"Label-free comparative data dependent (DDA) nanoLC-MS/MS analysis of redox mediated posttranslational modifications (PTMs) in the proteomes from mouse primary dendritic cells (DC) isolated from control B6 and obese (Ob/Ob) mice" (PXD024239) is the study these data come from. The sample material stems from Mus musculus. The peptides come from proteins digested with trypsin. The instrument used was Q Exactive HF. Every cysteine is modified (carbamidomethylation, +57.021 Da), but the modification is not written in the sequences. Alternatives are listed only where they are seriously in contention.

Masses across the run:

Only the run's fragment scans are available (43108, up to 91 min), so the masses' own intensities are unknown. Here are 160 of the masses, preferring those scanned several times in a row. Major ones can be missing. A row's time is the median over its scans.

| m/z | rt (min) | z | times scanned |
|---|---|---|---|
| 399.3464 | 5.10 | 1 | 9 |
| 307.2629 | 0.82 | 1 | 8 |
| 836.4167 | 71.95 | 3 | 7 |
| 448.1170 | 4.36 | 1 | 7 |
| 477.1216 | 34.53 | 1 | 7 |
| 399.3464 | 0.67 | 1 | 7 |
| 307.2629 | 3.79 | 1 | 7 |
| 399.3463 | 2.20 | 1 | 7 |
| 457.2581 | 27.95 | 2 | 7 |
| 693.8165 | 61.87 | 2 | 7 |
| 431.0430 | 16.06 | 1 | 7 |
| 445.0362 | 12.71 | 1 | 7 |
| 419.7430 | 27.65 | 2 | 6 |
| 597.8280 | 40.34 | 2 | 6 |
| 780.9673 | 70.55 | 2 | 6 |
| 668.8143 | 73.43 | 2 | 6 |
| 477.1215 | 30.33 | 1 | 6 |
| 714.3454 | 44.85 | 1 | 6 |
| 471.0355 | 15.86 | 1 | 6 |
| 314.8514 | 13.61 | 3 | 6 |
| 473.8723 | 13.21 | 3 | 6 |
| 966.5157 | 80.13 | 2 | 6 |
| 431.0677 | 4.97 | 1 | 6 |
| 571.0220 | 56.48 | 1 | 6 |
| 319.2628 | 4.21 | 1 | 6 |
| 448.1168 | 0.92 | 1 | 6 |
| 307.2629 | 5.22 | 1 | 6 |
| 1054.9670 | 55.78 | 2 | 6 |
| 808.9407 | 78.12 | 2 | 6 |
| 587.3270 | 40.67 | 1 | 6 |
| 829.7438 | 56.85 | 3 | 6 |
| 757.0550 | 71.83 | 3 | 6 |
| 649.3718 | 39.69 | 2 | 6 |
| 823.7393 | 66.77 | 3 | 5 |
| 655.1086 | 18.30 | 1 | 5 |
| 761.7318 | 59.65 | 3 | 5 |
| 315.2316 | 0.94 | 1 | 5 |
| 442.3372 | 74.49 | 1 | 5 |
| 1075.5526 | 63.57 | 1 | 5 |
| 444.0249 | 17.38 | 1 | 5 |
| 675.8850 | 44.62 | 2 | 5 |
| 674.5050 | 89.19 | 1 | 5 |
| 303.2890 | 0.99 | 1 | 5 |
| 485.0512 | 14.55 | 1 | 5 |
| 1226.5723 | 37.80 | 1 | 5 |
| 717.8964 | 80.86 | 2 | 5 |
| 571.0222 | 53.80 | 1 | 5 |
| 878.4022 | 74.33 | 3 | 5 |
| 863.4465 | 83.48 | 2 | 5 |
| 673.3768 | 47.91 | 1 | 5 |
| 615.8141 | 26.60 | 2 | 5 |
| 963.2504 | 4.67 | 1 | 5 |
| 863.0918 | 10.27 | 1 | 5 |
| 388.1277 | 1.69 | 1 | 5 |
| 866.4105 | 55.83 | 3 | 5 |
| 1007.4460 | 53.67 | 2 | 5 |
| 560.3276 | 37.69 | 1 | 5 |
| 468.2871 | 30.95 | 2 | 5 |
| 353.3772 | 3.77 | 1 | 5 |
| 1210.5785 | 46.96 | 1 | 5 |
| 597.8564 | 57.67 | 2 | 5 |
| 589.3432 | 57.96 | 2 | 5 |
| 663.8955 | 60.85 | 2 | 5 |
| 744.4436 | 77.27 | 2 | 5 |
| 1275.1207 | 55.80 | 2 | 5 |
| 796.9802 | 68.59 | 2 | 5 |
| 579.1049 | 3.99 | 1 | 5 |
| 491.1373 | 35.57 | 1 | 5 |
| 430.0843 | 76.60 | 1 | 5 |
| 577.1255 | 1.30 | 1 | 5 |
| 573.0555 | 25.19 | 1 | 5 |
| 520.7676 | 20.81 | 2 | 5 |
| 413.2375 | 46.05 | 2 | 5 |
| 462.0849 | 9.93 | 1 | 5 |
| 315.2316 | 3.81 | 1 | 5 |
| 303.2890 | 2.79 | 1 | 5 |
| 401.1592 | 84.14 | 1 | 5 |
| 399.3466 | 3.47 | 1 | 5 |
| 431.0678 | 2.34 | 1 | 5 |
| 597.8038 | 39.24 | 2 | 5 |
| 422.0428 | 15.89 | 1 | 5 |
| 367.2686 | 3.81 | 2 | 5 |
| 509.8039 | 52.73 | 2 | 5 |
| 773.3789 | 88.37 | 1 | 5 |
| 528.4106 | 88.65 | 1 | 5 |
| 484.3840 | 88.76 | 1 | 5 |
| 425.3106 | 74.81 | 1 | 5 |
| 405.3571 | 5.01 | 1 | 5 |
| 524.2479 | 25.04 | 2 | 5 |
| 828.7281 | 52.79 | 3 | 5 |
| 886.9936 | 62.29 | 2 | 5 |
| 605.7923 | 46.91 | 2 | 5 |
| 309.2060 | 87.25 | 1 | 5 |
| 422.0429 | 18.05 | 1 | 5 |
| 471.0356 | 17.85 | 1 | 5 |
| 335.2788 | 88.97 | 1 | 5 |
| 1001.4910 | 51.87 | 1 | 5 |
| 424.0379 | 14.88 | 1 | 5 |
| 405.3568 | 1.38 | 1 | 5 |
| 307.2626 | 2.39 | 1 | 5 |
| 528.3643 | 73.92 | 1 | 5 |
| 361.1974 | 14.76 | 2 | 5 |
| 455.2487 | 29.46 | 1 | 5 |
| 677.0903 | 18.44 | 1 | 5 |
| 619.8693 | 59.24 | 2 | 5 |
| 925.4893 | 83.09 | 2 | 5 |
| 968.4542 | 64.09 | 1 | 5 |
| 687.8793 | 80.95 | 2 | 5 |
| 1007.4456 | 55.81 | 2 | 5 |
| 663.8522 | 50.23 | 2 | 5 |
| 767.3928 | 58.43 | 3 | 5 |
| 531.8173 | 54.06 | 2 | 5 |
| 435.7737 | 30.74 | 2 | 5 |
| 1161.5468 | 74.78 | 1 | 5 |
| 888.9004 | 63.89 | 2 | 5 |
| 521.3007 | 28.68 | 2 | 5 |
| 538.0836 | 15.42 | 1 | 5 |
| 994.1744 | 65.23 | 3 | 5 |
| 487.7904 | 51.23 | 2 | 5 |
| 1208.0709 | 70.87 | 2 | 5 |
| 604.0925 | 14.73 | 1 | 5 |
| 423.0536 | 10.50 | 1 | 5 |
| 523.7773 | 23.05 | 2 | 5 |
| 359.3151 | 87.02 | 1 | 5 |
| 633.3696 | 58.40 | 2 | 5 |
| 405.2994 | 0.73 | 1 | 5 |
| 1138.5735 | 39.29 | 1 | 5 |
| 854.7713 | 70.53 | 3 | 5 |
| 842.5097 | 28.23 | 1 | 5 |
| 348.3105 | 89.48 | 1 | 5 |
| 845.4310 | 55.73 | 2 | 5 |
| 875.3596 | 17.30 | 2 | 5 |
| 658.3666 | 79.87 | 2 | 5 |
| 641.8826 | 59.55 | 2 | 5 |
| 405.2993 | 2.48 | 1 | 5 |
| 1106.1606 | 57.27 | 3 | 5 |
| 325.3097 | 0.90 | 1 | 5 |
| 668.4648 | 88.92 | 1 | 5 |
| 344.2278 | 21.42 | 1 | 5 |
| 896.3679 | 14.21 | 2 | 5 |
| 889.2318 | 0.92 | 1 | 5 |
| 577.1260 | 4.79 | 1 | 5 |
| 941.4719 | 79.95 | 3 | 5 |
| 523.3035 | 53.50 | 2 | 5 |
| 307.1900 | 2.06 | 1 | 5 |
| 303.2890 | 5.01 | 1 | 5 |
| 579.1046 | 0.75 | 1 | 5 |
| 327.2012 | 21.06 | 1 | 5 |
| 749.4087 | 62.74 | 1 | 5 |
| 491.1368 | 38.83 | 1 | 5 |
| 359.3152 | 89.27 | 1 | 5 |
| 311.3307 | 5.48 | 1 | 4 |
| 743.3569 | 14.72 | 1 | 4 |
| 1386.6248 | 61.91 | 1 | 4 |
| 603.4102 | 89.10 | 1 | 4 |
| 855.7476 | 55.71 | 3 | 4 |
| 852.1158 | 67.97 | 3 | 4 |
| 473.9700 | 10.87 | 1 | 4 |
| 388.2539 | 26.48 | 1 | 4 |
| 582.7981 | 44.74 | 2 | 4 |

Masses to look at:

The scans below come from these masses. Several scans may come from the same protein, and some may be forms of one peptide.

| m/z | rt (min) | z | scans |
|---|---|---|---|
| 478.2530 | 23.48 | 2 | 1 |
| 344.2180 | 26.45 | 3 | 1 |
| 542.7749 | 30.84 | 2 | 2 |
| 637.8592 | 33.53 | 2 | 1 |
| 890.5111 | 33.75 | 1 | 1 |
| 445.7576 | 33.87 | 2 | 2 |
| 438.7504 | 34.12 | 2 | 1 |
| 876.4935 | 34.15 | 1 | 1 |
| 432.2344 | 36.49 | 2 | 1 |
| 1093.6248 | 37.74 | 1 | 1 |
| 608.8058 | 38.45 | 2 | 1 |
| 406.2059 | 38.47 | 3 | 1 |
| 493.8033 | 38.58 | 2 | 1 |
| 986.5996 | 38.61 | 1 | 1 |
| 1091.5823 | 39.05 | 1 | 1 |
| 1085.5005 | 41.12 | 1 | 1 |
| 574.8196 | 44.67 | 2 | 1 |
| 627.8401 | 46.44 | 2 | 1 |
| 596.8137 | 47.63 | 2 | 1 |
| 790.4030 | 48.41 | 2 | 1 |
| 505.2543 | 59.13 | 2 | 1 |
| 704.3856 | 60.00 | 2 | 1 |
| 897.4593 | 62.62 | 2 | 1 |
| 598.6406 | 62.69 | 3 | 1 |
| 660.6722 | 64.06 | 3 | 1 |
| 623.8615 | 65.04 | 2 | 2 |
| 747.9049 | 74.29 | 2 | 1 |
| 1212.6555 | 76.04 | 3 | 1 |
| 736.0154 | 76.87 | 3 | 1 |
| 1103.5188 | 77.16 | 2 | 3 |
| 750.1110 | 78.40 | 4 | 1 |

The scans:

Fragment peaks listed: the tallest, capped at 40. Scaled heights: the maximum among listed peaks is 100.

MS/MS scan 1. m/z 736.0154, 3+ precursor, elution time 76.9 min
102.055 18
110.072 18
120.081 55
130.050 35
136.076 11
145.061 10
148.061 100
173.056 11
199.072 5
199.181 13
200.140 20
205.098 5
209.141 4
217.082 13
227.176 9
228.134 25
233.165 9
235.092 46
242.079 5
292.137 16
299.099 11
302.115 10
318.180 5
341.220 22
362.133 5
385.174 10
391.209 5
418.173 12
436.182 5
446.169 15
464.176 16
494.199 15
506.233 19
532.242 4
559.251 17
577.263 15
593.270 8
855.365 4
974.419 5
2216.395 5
Fragment assignments: 148.061: y1, 120.081: Imm-F, 235.092: y2, 130.050: y1-H2O, 228.134: internal IN, 341.220: internal LIN, 200.140: internal IN-CO, 506.233: internal PGHVD, 102.055: Imm-E, 110.072: Imm-H, 559.251: b6-H2O, 464.176: b5, 446.169: b5-H2O, 577.263: b6, 217.082: y2-H2O, 199.181: internal LI-CO, 299.099: b4-H2O, 173.056: b2, 145.061: a2, 227.176: internal LI, 242.079: b3-H2O, 436.182: a5, 318.180: internal GFL, 205.098: internal GF, 974.419: y9, 391.209: internal PGHV
Peptide: DGSGFLINLIDSPGHVDFSSE [90%]

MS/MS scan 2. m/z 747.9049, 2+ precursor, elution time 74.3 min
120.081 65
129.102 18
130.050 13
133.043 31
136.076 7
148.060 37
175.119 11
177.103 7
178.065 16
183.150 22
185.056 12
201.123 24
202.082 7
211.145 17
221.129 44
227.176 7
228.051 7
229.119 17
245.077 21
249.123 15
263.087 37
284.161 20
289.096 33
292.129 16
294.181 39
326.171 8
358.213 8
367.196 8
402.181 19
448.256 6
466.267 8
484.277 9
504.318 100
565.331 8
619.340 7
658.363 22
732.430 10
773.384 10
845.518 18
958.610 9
Fragment assignments: 504.318: y4, 120.081: Imm-F, 221.129: a2, 294.181: y2, 133.043: Imm-C(cam), 402.181: internal CQL, 129.102: y1-H2O, 845.518: y7, 249.123: b2, 732.430: y6, 958.610: y8, 358.213: internal PIF, 326.171: internal LDP, 619.340: y5
Peptide: TFCQLILDPIFK [99%]

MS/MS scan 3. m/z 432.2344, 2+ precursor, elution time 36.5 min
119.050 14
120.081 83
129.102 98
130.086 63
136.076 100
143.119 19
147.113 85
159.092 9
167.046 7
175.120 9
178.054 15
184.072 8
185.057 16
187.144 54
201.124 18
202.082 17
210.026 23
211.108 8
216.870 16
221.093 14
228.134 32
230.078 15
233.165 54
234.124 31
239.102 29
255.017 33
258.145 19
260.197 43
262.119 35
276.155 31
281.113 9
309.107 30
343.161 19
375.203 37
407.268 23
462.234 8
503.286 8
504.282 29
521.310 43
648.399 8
Fragment assignments: 129.102: y1-H2O, 147.113: y1, 120.081: Imm-F, 130.086: y1-NH3, 521.310: y4, 260.197: y2, 375.203: internal LNF, 504.282: y4-NH3, 407.268: y3, 343.161: b3, 202.082: a2, 230.078: b2
Peptide: NDLNFIK [98%]

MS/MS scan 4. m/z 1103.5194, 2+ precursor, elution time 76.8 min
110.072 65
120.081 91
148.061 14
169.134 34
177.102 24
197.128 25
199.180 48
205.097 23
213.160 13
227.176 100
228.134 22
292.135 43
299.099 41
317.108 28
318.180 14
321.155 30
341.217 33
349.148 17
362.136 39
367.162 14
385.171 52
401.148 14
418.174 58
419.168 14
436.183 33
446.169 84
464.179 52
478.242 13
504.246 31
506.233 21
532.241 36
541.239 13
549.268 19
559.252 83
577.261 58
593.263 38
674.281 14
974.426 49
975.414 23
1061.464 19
Same neutral mass as scan 1, in a different charge state and at about the same time. Shared peaks include that scan's b5, b6, y1 and y9.
Fragment assignments: 227.176: internal LI, 120.081: Imm-F, 446.169: b5-H2O, 559.252: b6-H2O, 110.072: Imm-H, 577.261: b6, 464.179: b5, 974.426: y9, 199.180: internal LI-CO, 299.099: b4-H2O, 436.183: a5, 341.217: internal LIN, 317.108: b4, 177.102: internal GF-CO, 205.097: internal GF, 228.134: internal IN, 506.233: internal PGHVD, 1061.464: y10, 549.268: a6, 318.180: internal GFL, 148.061: y1
Peptide: DGSGFLINLIDSPGHVDFSSE [90%]

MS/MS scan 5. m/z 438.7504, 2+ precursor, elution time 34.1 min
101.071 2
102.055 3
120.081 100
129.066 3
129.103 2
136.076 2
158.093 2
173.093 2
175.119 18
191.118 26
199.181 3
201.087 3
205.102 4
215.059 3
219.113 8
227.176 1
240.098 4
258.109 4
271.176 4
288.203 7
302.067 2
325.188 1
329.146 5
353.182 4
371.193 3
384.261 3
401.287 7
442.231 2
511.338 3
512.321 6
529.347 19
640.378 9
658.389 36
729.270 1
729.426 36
Fragment assignments: 120.081: Imm-F, 658.389: y5, 729.426: y6, 191.118: a2, 529.347: y4, 175.119: y1, 640.378: y5-H2O, 219.113: b2, 401.287: y3, 288.203: y2, 512.321: y4-NH3, 329.146: internal AEQ, 353.182: internal EQL-H2O, 271.176: y2-NH3, 258.109: internal EQ, 240.098: internal EQ-H2O, 384.261: y3-NH3, 511.338: y4-H2O, 102.055: Imm-E, 201.087: internal AE, 371.193: internal EQL, 199.181: internal LI-CO, 158.093: y1-NH3, 442.231: internal AEQL, 173.093: internal AE-CO, 101.071: Imm-Q, 227.176: internal LI
Peptide: FAEQLIR [99%]

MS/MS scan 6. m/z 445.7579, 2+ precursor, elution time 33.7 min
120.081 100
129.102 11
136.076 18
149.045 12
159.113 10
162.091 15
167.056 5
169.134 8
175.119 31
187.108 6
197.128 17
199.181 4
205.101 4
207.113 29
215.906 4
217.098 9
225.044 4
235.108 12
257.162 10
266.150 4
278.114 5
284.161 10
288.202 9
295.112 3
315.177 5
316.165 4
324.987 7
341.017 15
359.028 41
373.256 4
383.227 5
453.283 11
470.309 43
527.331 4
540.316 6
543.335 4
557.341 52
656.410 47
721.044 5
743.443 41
Fragment assignments: 120.081: Imm-F, 557.341: y5, 656.410: y6, 470.309: y4, 743.443: y7, 175.119: y1, 207.113: a2, 197.128: internal PV, 235.108: b2, 453.283: y4-NH3, 284.161: internal VSP, 159.113: internal SV-CO, 257.162: y2-NH3, 217.098: b2-H2O, 169.134: internal PV-CO, 187.108: internal SV, 540.316: y5-NH3, 383.227: internal VSPV, 373.256: y3, 266.150: internal VSP-H2O, 316.165: b3-H2O
Peptide: FSVSPVVR [99%]

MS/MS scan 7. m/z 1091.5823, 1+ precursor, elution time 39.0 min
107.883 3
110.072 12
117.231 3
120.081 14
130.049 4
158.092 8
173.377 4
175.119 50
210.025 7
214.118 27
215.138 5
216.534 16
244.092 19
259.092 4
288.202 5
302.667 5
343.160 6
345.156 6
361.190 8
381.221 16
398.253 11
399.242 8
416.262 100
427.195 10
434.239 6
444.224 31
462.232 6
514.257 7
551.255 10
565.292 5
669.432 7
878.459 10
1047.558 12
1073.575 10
Fragment assignments: 416.262: y3, 175.119: y1, 444.224: b4-H2O, 214.118: b2, 244.092: internal DQ, 120.081: Imm-F, 398.253: y3-H2O, 878.459: y7, 1073.575: parent-H2O, 361.190: b3, 514.257: y4-NH3, 343.160: internal VDQ, 462.232: b4, 434.239: a4, 288.202: y2
Peptide: VNFTVDQIR [99%]

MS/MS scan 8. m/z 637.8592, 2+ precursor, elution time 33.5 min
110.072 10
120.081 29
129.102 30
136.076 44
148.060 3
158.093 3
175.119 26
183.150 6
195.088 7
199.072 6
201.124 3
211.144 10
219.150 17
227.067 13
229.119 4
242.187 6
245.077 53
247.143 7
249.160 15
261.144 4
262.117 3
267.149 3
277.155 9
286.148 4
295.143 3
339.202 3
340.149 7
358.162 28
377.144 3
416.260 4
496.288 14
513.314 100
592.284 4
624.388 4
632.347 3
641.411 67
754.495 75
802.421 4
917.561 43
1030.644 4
Fragment assignments: 513.314: y4, 754.495: y6, 641.411: y5, 245.077: b2, 136.076: Imm-Y, 917.561: y7, 358.162: b3, 175.119: y1, 249.160: internal LY-CO, 496.288: y4-NH3, 227.067: b2-H2O, 211.144: internal PI, 277.155: internal LY, 340.149: b3-H2O, 242.187: internal LK, 183.150: internal PI-CO, 1030.644: y8, 416.260: y3, 624.388: y5-NH3, 229.119: internal DL, 286.148: y2-NH3, 201.124: internal DL-CO, 339.202: internal PIQ, 158.093: y1-NH3
Peptide: EDLYLKPIQR [99%]

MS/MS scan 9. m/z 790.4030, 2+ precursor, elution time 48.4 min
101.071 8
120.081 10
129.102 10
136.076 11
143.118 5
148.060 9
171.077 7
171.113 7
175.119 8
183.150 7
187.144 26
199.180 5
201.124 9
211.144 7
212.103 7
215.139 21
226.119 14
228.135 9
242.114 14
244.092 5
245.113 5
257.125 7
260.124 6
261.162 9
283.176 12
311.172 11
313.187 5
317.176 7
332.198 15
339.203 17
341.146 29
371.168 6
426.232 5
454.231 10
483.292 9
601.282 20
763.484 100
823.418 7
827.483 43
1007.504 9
Fragment assignments: 601.282: y5, 242.114: b3-H2O, 148.060: y1, 101.071: Imm-Q, 171.077: b2-H2O, 260.124: b3
Peptide: TSAAPGGVPLQPQDLE [60%]

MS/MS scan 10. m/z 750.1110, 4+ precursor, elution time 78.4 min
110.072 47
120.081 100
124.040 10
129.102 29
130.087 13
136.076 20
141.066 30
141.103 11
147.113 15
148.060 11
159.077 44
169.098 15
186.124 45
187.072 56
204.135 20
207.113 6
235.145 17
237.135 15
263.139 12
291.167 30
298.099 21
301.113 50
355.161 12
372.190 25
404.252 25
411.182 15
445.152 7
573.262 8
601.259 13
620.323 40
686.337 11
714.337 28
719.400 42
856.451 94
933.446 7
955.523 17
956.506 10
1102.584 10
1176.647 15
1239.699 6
Fragment assignments: 120.081: Imm-F, 856.451: y8, 187.072: b2, 301.113: b3, 110.072: Imm-H, 186.124: y2-H2O, 159.077: a2, 719.400: y7, 620.323: y6, 291.167: y3, 129.102: y1-H2O, 404.252: y4, 298.099: internal CH, 204.135: y2, 955.523: y9, 237.135: internal VH, 411.182: internal CHI, 147.113: y1, 130.087: y1-NH3, 1102.584: y10
Peptide: GENVFGVCHIFASFNDTFVHVTDLSGK [90%]

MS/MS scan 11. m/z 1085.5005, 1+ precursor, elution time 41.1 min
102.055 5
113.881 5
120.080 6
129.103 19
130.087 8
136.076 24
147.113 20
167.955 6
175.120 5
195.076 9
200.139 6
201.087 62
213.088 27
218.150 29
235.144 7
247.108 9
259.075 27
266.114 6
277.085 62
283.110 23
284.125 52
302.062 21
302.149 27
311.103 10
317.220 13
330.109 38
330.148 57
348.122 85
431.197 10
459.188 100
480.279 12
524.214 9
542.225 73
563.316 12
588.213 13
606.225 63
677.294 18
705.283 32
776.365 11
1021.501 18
Fragment assignments: 459.188: b4, 348.122: internal AEM[Oxidation], 542.225: b5-CH4SO, 606.225: b5, 330.148: b3, 218.150: y2, 302.149: a3, 136.076: Imm-Y, 147.113: y1, 129.103: y1-H2O, 1021.501: parent-CH4SO, 317.220: y3, 588.213: b5-H2O, 563.316: y5-CH4SO, 480.279: y4, 120.080: Imm-F, 200.139: y2-H2O, 102.055: Imm-E
Peptide: [Gln->pyro-Glu]-QFAEM[Oxidation]YVAK [99%]

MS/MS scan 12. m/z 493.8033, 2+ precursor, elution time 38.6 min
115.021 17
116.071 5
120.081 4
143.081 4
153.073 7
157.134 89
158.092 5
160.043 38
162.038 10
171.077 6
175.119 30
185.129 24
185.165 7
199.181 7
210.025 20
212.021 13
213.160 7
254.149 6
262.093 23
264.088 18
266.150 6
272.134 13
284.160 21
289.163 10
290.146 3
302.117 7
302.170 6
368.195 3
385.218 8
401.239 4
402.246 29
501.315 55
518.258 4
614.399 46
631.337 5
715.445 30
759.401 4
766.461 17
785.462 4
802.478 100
Fragment assignments: 802.478: y7, 157.134: a2, 501.315: y4, 614.399: y5, 175.119: y1, 715.445: y6, 402.246: y3, 185.129: b2, 284.160: internal STL-H2O, 385.218: y3-NH3, 213.160: internal LV, 185.165: internal LV-CO, 254.149: b3-H2O, 302.170: internal STL, 158.092: y1-NH3, 401.239: internal STLV
Peptide: LASTLVQVR [99%]

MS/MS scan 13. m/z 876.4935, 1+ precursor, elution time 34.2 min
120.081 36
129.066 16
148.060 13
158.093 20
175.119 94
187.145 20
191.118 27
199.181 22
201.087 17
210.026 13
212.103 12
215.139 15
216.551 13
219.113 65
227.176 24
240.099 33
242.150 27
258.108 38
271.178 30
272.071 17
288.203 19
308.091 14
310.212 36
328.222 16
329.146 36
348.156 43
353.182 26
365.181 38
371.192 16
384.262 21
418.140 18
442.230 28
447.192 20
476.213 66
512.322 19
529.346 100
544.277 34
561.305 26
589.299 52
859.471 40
The same neutral mass as scan 5, at another charge and at about the same time. Recurring here: that scan's b2, y1, y2 and y4.
Fragment assignments: 529.346: y4, 175.119: y1, 476.213: b4, 219.113: b2, 589.299: b5, 348.156: b3, 859.471: parent-NH3, 258.108: internal EQ, 120.081: Imm-F, 329.146: internal AEQ, 240.099: internal EQ-H2O, 442.230: internal AEQL, 191.118: a2, 242.150: internal QL, 353.182: internal EQL-H2O, 561.305: a5, 227.176: internal LI, 199.181: internal LI-CO, 288.203: y2, 512.322: y4-NH3, 201.087: internal AE, 371.192: internal EQL
Peptide: FAEQLIR [99%]

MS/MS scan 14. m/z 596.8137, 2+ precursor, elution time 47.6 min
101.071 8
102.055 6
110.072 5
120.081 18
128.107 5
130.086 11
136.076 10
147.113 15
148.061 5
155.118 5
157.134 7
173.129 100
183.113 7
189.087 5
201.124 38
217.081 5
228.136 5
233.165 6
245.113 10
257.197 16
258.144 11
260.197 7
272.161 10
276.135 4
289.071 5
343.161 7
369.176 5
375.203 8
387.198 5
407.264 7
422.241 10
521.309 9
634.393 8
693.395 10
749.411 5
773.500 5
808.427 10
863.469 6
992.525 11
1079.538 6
Compared with scan 3, the neutral mass is about 329.16 Da heavier. Shared peaks include that scan's y1, y2, y3 and y4.
Fragment assignments: 173.129: a2, 201.124: b2, 120.081: Imm-F, 147.113: y1, 130.086: y1-NH3, 521.309: y4, 634.393: y5, 375.203: internal LNF, 407.264: y3, 343.161: internal NDL, 183.113: b2-H2O, 260.197: y2, 102.055: Imm-E, 863.469: y7, 1079.538: y9, 189.087: internal SE-CO, 228.136: internal LN, 217.081: internal SE
Peptide: LSENDLNFIK [99%]

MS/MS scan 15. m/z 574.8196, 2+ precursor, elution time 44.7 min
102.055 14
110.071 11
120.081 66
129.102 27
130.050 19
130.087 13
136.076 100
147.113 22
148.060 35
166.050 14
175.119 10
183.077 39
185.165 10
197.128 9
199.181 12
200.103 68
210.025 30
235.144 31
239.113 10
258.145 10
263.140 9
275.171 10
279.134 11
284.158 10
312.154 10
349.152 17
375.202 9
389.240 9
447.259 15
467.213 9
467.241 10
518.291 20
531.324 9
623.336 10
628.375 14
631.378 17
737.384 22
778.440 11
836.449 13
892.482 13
Fragment assignments: 200.103: b2, 120.081: Imm-F, 183.077: b2-NH3, 129.102: y1-H2O, 737.384: y6, 147.113: y1, 349.152: internal NSF, 102.055: Imm-E, 130.087: y1-NH3, 836.449: y7, 623.336: y5, 258.145: y2-H2O, 389.240: y3
Peptide: AQLVNSFLEK [99%]

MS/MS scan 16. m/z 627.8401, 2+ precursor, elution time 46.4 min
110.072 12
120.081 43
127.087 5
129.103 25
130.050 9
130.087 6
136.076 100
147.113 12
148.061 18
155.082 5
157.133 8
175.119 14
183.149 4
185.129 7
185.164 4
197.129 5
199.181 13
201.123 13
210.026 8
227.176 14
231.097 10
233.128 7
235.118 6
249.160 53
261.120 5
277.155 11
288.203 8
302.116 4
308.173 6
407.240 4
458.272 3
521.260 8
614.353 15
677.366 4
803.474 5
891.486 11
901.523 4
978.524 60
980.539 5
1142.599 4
Fragment assignments: 136.076: Imm-Y, 978.524: y8, 249.160: a2, 148.061: y1, 277.155: b2, 891.486: y7, 130.050: y1-H2O, 521.260: y4, 677.366: y5, 458.272: internal STIR
Peptide: LYSTIRPYLE [98%]

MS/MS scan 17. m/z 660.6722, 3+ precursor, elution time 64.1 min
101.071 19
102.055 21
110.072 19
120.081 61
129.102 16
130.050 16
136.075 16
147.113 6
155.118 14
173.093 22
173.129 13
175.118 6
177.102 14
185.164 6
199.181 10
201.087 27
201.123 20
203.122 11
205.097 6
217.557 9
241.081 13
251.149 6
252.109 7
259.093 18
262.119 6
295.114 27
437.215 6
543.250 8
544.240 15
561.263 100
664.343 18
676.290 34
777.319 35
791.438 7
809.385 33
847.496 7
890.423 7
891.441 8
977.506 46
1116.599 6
Fragment assignments: 561.263: y4, 977.506: b9, 676.290: y5, 201.087: b2, 173.093: a2, 102.055: Imm-E, 101.071: Imm-Q, 110.072: Imm-H, 259.093: y2-H2O, 130.050: y1-H2O, 544.240: y4-NH3, 543.250: y4-H2O, 890.423: y7, 791.438: b7, 252.109: internal NH, 251.149: internal HL, 437.215: internal HLAD
Peptide: AEIINHLADLLTDQREE [90%]

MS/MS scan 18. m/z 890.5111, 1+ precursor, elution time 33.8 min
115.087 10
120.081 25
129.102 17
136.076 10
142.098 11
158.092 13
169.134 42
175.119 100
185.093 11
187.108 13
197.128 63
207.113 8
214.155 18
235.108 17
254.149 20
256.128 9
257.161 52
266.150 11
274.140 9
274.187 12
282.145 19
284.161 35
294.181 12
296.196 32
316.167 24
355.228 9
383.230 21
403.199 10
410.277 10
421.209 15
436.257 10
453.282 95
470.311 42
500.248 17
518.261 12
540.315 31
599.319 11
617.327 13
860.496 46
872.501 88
Same neutral mass as scan 6, at another charge and at about the same time. The peaks in common include scan 6's b2, y1 and y4.
Fragment assignments: 175.119: y1, 453.282: y4-NH3, 872.501: parent-H2O, 197.128: internal PV, 169.134: internal PV-CO, 470.311: y4, 284.161: internal VSP, 296.196: internal PVV, 540.315: y5-NH3, 120.081: Imm-F, 383.230: internal VSPV, 235.108: b2, 500.248: b5-H2O, 421.209: b4, 187.108: internal SV, 617.327: b6, 518.261: b5, 274.187: y2, 599.319: b6-H2O, 185.093: internal SP, 266.150: internal VSP-H2O, 403.199: b4-H2O, 274.140: internal SVS, 256.128: internal SVS-H2O, 207.113: a2
Peptide: FSVSPVVR [99%]

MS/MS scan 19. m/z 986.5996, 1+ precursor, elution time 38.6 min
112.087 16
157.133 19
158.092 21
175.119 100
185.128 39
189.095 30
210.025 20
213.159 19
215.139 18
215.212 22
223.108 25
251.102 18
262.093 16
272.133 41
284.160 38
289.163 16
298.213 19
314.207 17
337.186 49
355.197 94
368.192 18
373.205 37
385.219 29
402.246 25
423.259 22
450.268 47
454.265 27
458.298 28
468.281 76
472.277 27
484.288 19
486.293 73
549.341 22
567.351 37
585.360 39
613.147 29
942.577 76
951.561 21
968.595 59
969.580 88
Same neutral mass as scan 12, in a different charge state and at about the same time. Recurring here: that scan's b2, y1 and y3.
Fragment assignments: 175.119: y1, 355.197: b4-H2O, 969.580: parent-NH3, 468.281: b5-H2O, 486.293: b5, 968.595: parent-H2O, 185.128: b2, 585.360: b6, 373.205: b4, 567.351: b6-H2O, 458.298: a5, 402.246: y3, 213.159: internal LV, 157.133: a2, 484.288: y4-NH3, 215.139: internal TL, 314.207: internal TLV, 112.087: Imm-R-NH3
Peptide: LASTLVQVR [99%]

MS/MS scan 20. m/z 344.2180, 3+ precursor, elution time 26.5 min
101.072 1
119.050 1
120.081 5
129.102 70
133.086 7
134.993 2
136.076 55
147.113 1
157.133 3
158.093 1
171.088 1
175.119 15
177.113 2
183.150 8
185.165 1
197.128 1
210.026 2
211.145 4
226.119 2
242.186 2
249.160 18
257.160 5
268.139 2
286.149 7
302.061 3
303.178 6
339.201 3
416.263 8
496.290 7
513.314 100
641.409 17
Relative to scan 8, this peptide measures about 244.07 Da lighter. Shared peaks include that scan's y1, y3, y4 and y5.
Fragment assignments: 513.314: y4, 136.076: Imm-Y, 249.160: a2, 641.409: y5, 175.119: y1, 183.150: internal PI-CO, 416.263: y3, 496.290: y4-NH3, 286.149: y2-NH3, 303.178: y2, 257.160: y4^2+, 211.145: internal PI, 339.201: internal PIQ, 242.186: internal LK, 101.072: Imm-Q, 158.093: y1-NH3
Peptide: LYLKPIQR [99%]

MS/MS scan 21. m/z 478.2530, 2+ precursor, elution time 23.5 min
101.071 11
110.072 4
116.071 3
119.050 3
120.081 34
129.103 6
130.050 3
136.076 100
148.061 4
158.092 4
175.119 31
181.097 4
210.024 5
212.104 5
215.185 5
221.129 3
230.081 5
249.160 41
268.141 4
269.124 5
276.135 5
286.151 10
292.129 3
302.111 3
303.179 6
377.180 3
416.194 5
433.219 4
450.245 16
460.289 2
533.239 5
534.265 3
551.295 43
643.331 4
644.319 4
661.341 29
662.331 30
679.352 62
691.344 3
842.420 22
Fragment assignments: 136.076: Imm-Y, 679.352: y5, 551.295: y4, 249.160: a2, 120.081: Imm-F, 175.119: y1, 662.331: y5-NH3, 661.341: y5-H2O, 842.420: y6, 450.245: y3, 101.071: Imm-Q, 286.151: y2-NH3, 303.179: y2, 276.135: internal FQ, 433.219: y3-NH3, 158.092: y1-NH3, 292.129: internal YQ, 377.180: internal QTF, 534.265: y4-NH3
Peptide: LYQTFQR [50%] / IYQTFQR [50%]

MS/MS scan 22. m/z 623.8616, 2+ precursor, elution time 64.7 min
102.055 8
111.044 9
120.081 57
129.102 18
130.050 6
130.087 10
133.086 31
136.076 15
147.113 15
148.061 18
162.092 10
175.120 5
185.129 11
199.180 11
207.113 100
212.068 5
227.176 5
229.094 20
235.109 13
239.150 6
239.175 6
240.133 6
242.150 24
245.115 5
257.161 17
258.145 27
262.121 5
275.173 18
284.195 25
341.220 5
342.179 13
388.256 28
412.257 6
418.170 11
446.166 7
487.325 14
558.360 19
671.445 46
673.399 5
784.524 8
Fragment assignments: 207.113: a2, 120.081: Imm-F, 671.445: y6, 388.256: y3, 258.145: y2-NH3, 284.195: internal LAV, 242.150: internal LQ, 229.094: internal NN, 558.360: y5, 129.102: y1-H2O, 275.173: y2, 257.161: y2-H2O, 147.113: y1, 487.325: y4, 342.179: internal NNI, 235.109: b2, 185.129: internal LA, 199.180: internal IL-CO, 130.087: y1-NH3, 784.524: y7, 446.166: b4-NH3, 412.257: internal NILA, 227.176: internal IL, 262.121: internal FN, 341.220: internal NIL
Peptide: SFNNILAVLQK [99%]

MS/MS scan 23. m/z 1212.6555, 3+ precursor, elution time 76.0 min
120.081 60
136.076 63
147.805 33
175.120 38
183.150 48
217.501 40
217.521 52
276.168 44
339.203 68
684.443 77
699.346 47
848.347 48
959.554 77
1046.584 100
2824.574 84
Fragment assignments: 1046.584: y10, 959.554: y9, 684.443: y6, 339.203: internal PLQ, 136.076: Imm-Y, 699.346: b14^2+, 276.168: y2, 175.120: y1
Peptide: HAVPTNSLTGNAYALSSPLQLLAAQASSSTPVVITR [60%]

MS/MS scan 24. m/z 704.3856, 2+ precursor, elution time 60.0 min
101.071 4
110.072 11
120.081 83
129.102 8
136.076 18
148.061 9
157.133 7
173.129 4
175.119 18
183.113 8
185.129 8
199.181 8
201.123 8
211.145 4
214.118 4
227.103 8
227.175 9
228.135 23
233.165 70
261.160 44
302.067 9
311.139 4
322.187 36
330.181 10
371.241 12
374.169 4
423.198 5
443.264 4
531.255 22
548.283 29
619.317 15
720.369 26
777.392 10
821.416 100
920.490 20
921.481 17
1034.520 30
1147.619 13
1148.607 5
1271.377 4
Fragment assignments: 821.416: y7, 120.081: Imm-F, 233.165: a2, 261.160: b2, 322.187: y2, 1034.520: y9, 548.283: y4, 720.369: y6, 228.135: internal LN, 531.255: y4-NH3, 920.490: y8, 175.119: y1, 619.317: y5, 1147.619: y10, 227.175: internal LL, 199.181: internal LL-CO, 201.123: internal VT, 183.113: internal VT-H2O, 227.103: internal PE, 374.169: internal PEF, 173.129: internal VT-CO, 214.118: internal NV
Peptide: FLLNVTTAPEFR [99%]

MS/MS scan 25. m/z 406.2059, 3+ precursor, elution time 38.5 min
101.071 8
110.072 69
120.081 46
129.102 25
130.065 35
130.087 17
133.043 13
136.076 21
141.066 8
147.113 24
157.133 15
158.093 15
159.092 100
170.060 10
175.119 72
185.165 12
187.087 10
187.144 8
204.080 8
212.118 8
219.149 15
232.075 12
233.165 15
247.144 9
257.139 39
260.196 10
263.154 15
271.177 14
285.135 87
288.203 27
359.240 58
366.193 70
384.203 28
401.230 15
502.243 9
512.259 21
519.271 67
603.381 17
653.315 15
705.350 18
Fragment assignments: 159.092: Imm-W, 285.135: b2, 175.119: y1, 366.193: b3-H2O, 110.072: Imm-H, 519.271: y4, 359.240: y3, 120.081: Imm-F, 257.139: a2, 384.203: b3, 288.203: y2, 512.259: b4, 705.350: y5, 219.149: internal FV-CO, 158.093: y1-NH3, 271.177: y2-NH3, 133.043: Imm-C(cam), 232.075: internal CA, 502.243: y4-NH3, 247.144: internal FV, 101.071: Imm-Q, 204.080: internal CA-CO
Peptide: HFVQWCALR [99%]

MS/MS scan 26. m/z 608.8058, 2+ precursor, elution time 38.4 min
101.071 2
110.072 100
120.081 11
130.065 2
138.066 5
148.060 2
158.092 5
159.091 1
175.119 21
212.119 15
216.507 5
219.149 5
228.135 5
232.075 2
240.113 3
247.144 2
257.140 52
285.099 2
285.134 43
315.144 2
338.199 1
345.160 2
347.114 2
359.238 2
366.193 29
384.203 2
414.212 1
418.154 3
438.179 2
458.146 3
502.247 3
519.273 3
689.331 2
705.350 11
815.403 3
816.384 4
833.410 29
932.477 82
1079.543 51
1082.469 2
Same neutral mass as scan 25, at another charge and at about the same time. Shared peaks include scan 25's b2, b3, y1, y3, y4 and y5.
Fragment assignments: 110.072: Imm-H, 932.477: y7, 257.140: a2, 1079.543: y8, 285.134: b2, 833.410: y6, 366.193: b3-H2O, 175.119: y1, 705.350: y5, 120.081: Imm-F, 158.092: y1-NH3, 228.135: internal VQ, 219.149: internal FV-CO, 816.384: y6-NH3, 519.273: y4, 502.247: y4-NH3, 418.154: internal WCA, 359.238: y3, 345.160: internal CAL, 232.075: internal CA, 247.144: internal FV, 101.071: Imm-Q, 384.203: b3, 347.114: internal WC, 315.144: internal QW, 159.091: Imm-W, 414.212: internal VQW
Peptide: HFVQWCALR [99%]

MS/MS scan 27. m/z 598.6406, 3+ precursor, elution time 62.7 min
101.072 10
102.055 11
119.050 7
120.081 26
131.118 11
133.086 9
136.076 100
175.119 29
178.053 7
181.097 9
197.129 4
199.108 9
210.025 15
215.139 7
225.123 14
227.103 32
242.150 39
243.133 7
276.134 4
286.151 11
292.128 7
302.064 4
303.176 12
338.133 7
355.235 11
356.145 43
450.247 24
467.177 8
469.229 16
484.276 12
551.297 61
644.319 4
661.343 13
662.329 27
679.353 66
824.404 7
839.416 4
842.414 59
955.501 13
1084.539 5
Fragment assignments: 136.076: Imm-Y, 679.353: y5, 551.297: y4, 842.414: y6, 356.145: internal EPE, 242.150: b2, 227.103: internal EP, 175.119: y1, 662.329: y5-NH3, 120.081: Imm-F, 450.247: y3, 469.229: internal LEPE, 225.123: b2-NH3, 955.501: y7, 661.343: y5-H2O, 484.276: b4, 303.176: y2, 286.151: y2-NH3, 355.235: b3, 102.055: Imm-E, 101.072: Imm-Q, 199.108: internal EP-CO, 292.128: internal YQ, 215.139: internal LE-CO, 338.133: internal EPE-H2O, 824.404: y6-H2O, 243.133: internal LE, 1084.539: y8, 276.134: internal FQ, 839.416: b7
Peptide: LQLEPEELYQTFQR [50%] / LQLEPEEIYQTFQR [50%]

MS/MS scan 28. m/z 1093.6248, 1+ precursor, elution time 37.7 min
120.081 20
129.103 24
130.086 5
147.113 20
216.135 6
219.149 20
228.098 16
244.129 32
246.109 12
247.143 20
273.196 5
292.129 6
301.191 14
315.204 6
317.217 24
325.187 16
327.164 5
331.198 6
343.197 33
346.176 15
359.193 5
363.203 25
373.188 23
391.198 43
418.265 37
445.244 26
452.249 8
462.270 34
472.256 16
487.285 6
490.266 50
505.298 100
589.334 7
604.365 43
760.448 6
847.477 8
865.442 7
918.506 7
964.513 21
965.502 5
Fragment assignments: 505.298: y5, 490.266: b5, 604.365: y6, 391.198: b4, 418.265: y4, 462.270: a5, 343.197: internal SGVV, 244.129: internal SGV, 363.203: a4, 129.103: y1-H2O, 317.217: y3, 120.081: Imm-F, 147.113: y1, 219.149: a2, 247.143: b2, 472.256: b5-H2O, 228.098: internal STG-H2O, 246.109: internal STG, 589.334: b6, 487.285: y5-H2O, 760.448: y8, 292.129: internal FSG, 359.193: internal STGL
Peptide: VFSGVVSTGLK [99%]

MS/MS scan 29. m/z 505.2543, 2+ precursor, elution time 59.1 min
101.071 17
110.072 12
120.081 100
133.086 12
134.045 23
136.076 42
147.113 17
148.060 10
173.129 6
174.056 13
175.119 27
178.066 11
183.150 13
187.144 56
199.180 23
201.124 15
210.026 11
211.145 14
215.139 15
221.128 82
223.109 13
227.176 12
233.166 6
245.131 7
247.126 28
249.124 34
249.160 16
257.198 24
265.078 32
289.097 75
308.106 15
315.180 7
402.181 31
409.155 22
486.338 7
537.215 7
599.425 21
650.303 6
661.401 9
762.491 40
Against scan 2, the neutral mass is about 485.30 Da lighter. Recurring here: scan 2's b2. Shifted by that mass: that scan's y5 to 134.045 (y1 here), y6 to 247.126 (y2 here).
Fragment assignments: 120.081: Imm-F, 221.128: a2, 249.124: b2, 402.181: internal CQL, 247.126: y2, 134.045: y1, 409.155: b3, 101.071: Imm-Q, 537.215: b4, 650.303: b5
Peptide: TFCQLILD [99%]

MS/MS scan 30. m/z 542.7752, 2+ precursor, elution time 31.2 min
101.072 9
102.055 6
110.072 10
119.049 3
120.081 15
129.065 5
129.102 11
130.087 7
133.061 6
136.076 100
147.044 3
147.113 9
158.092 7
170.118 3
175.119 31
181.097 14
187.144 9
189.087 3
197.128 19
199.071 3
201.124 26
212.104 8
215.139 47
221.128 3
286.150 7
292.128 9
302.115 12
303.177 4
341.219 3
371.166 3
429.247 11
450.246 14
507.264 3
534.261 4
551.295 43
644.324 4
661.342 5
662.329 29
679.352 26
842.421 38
Fragment assignments: 136.076: Imm-Y, 215.139: a2, 551.295: y4, 842.421: y6, 175.119: y1, 662.329: y5-NH3, 679.352: y5, 120.081: Imm-F, 450.246: y3, 101.072: Imm-Q, 292.128: internal YQ, 158.092: y1-NH3, 286.150: y2-NH3, 102.055: a1, 661.342: y5-H2O, 303.177: y2, 534.261: b4
Peptide: ELYQTFQR [50%] / EIYQTFQR [50%]

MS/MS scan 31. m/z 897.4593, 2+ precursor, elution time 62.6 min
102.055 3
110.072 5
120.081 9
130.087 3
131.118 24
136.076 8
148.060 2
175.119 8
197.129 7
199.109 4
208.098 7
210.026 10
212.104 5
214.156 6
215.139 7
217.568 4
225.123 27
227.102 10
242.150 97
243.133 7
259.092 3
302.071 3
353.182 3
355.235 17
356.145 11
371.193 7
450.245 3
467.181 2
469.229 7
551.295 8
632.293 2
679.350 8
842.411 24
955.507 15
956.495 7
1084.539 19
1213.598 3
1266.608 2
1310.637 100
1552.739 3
Fragment assignments: 1310.637: y10, 242.150: b2, 225.123: b2-NH3, 842.411: y6, 1084.539: y8, 355.235: b3, 955.507: y7, 356.145: internal EPE, 227.102: internal EP, 120.081: Imm-F, 679.350: y5, 175.119: y1, 551.295: y4, 136.076: Imm-Y, 469.229: internal LEPE, 215.139: internal LE-CO, 371.193: internal QLE, 243.133: internal LE, 214.156: a2, 199.109: internal EP-CO, 1552.739: y12, 450.245: y3, 353.182: internal QLE-H2O, 1213.598: y9, 259.092: internal EE, 102.055: Imm-E, 632.293: internal PEELY
Peptide: LQLEPEELYQTFQR [50%] / LQLEPEEIYQTFQR [50%]

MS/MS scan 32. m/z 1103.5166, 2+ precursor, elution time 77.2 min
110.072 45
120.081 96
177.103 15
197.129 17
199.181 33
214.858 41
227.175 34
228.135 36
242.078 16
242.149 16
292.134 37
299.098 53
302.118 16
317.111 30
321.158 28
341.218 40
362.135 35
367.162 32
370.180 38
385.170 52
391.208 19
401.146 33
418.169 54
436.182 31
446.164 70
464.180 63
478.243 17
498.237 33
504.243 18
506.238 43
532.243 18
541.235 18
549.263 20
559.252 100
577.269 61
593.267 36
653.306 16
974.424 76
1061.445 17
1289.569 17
Same precursor as scan 4 and at about the same time. Recurring here: that scan's b4, b5, b6 and y9.
Fragment assignments: 559.252: b6-H2O, 120.081: Imm-F, 974.424: y9, 446.164: b5-H2O, 464.180: b5, 577.269: b6, 299.098: b4-H2O, 110.072: Imm-H, 506.238: internal PGHVD, 341.218: internal LIN, 228.135: internal IN, 227.175: internal LI, 199.181: internal LI-CO, 436.182: a5, 317.111: b4, 391.208: internal PGHV, 1289.569: y12, 242.078: b3-H2O, 653.306: internal PGHVDF
Peptide: DGSGFLINLIDSPGHVDFSSE [90%]

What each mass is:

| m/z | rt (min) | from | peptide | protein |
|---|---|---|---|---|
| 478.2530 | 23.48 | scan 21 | LYQTFQR (I or L uncertain) | Eef2 |
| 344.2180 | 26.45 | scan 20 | LYLKPIQR | Eef2 |
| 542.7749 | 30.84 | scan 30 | ELYQTFQR (I or L uncertain) | Eef2 |
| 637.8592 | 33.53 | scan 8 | EDLYLKPIQR | Eef2 |
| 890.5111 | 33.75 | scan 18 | FSVSPVVR | Eef2 |
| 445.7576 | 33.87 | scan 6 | FSVSPVVR | Eef2 |
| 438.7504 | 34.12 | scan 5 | FAEQLIR | Samhd1 |
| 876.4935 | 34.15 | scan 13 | FAEQLIR | Samhd1 |
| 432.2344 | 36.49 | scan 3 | NDLNFIK | Eef2 |
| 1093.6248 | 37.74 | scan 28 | VFSGVVSTGLK | Eef2 |
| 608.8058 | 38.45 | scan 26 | HFVQWCALR | Samhd1 |
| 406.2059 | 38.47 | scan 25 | HFVQWCALR | Samhd1 |
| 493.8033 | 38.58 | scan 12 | LASTLVQVR | Arhgap30 |
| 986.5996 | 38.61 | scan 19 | LASTLVQVR | Arhgap30 |
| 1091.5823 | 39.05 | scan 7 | VNFTVDQIR | Eef2 |
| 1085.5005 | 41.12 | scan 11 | [Gln->pyro-Glu]-QFAEM[Oxidation]YVAK | Eef2 |
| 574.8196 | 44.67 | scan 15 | AQLVNSFLEK | Rrp12 |
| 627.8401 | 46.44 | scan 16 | LYSTIRPYLE | Rrp12 |
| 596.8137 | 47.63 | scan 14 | LSENDLNFIK | Eef2 |
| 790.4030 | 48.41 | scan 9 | TSAAPGGVPLQPQDLE (uncertain) | Uqcrc2, if the peptide is right |
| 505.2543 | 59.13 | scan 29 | TFCQLILD | Eef2 |
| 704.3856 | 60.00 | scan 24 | FLLNVTTAPEFR | Uqcrc2 |
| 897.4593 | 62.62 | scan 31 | LQLEPEELYQTFQR (I or L uncertain) | Eef2 |
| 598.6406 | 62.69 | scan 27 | LQLEPEELYQTFQR (I or L uncertain) | Eef2 |
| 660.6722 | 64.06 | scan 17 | AEIINHLADLLTDQREE | Aldh18a1 |
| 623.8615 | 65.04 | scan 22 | SFNNILAVLQK | Atad2b |
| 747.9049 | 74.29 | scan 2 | TFCQLILDPIFK | Eef2 |
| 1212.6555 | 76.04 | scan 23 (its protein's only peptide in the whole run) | HAVPTNSLTGNAYALSSPLQLLAAQASSSTPVVITR (uncertain) | Foxk1, if the peptide is right (rests on one peptide) |
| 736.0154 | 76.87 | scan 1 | DGSGFLINLIDSPGHVDFSSE | Eef2 |
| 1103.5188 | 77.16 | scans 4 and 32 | DGSGFLINLIDSPGHVDFSSE | Eef2 |
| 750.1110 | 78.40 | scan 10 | GENVFGVCHIFASFNDTFVHVTDLSGK | Rps14 |

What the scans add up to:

- Scans 1, 2, 3, 4, 6, 7, 8, 11, 14, 18, 20, 21, 27, 28, 29, 30, 31 and 32: 14 peptides of Elongation factor 2 (Eef2, P58252). These scans cover residues 2-10, 81-90, 94-114, 167-180, 227-235, 288-299, 416-426, 440-449 and 499-506 of its 858 residues.
- Scans 5, 13, 25 and 26: 2 peptides of Deoxynucleoside triphosphate triphosphohydrolase SAMHD1 (Samhd1, Q60710). These scans cover residues 587-593 and 610-618 of its 658 residues.
- Scans 15 and 16: 2 peptides of RRP12-like protein (Rrp12, Q6P5B0). These scans cover residues 727-736 and 773-782 of its 1295 residues.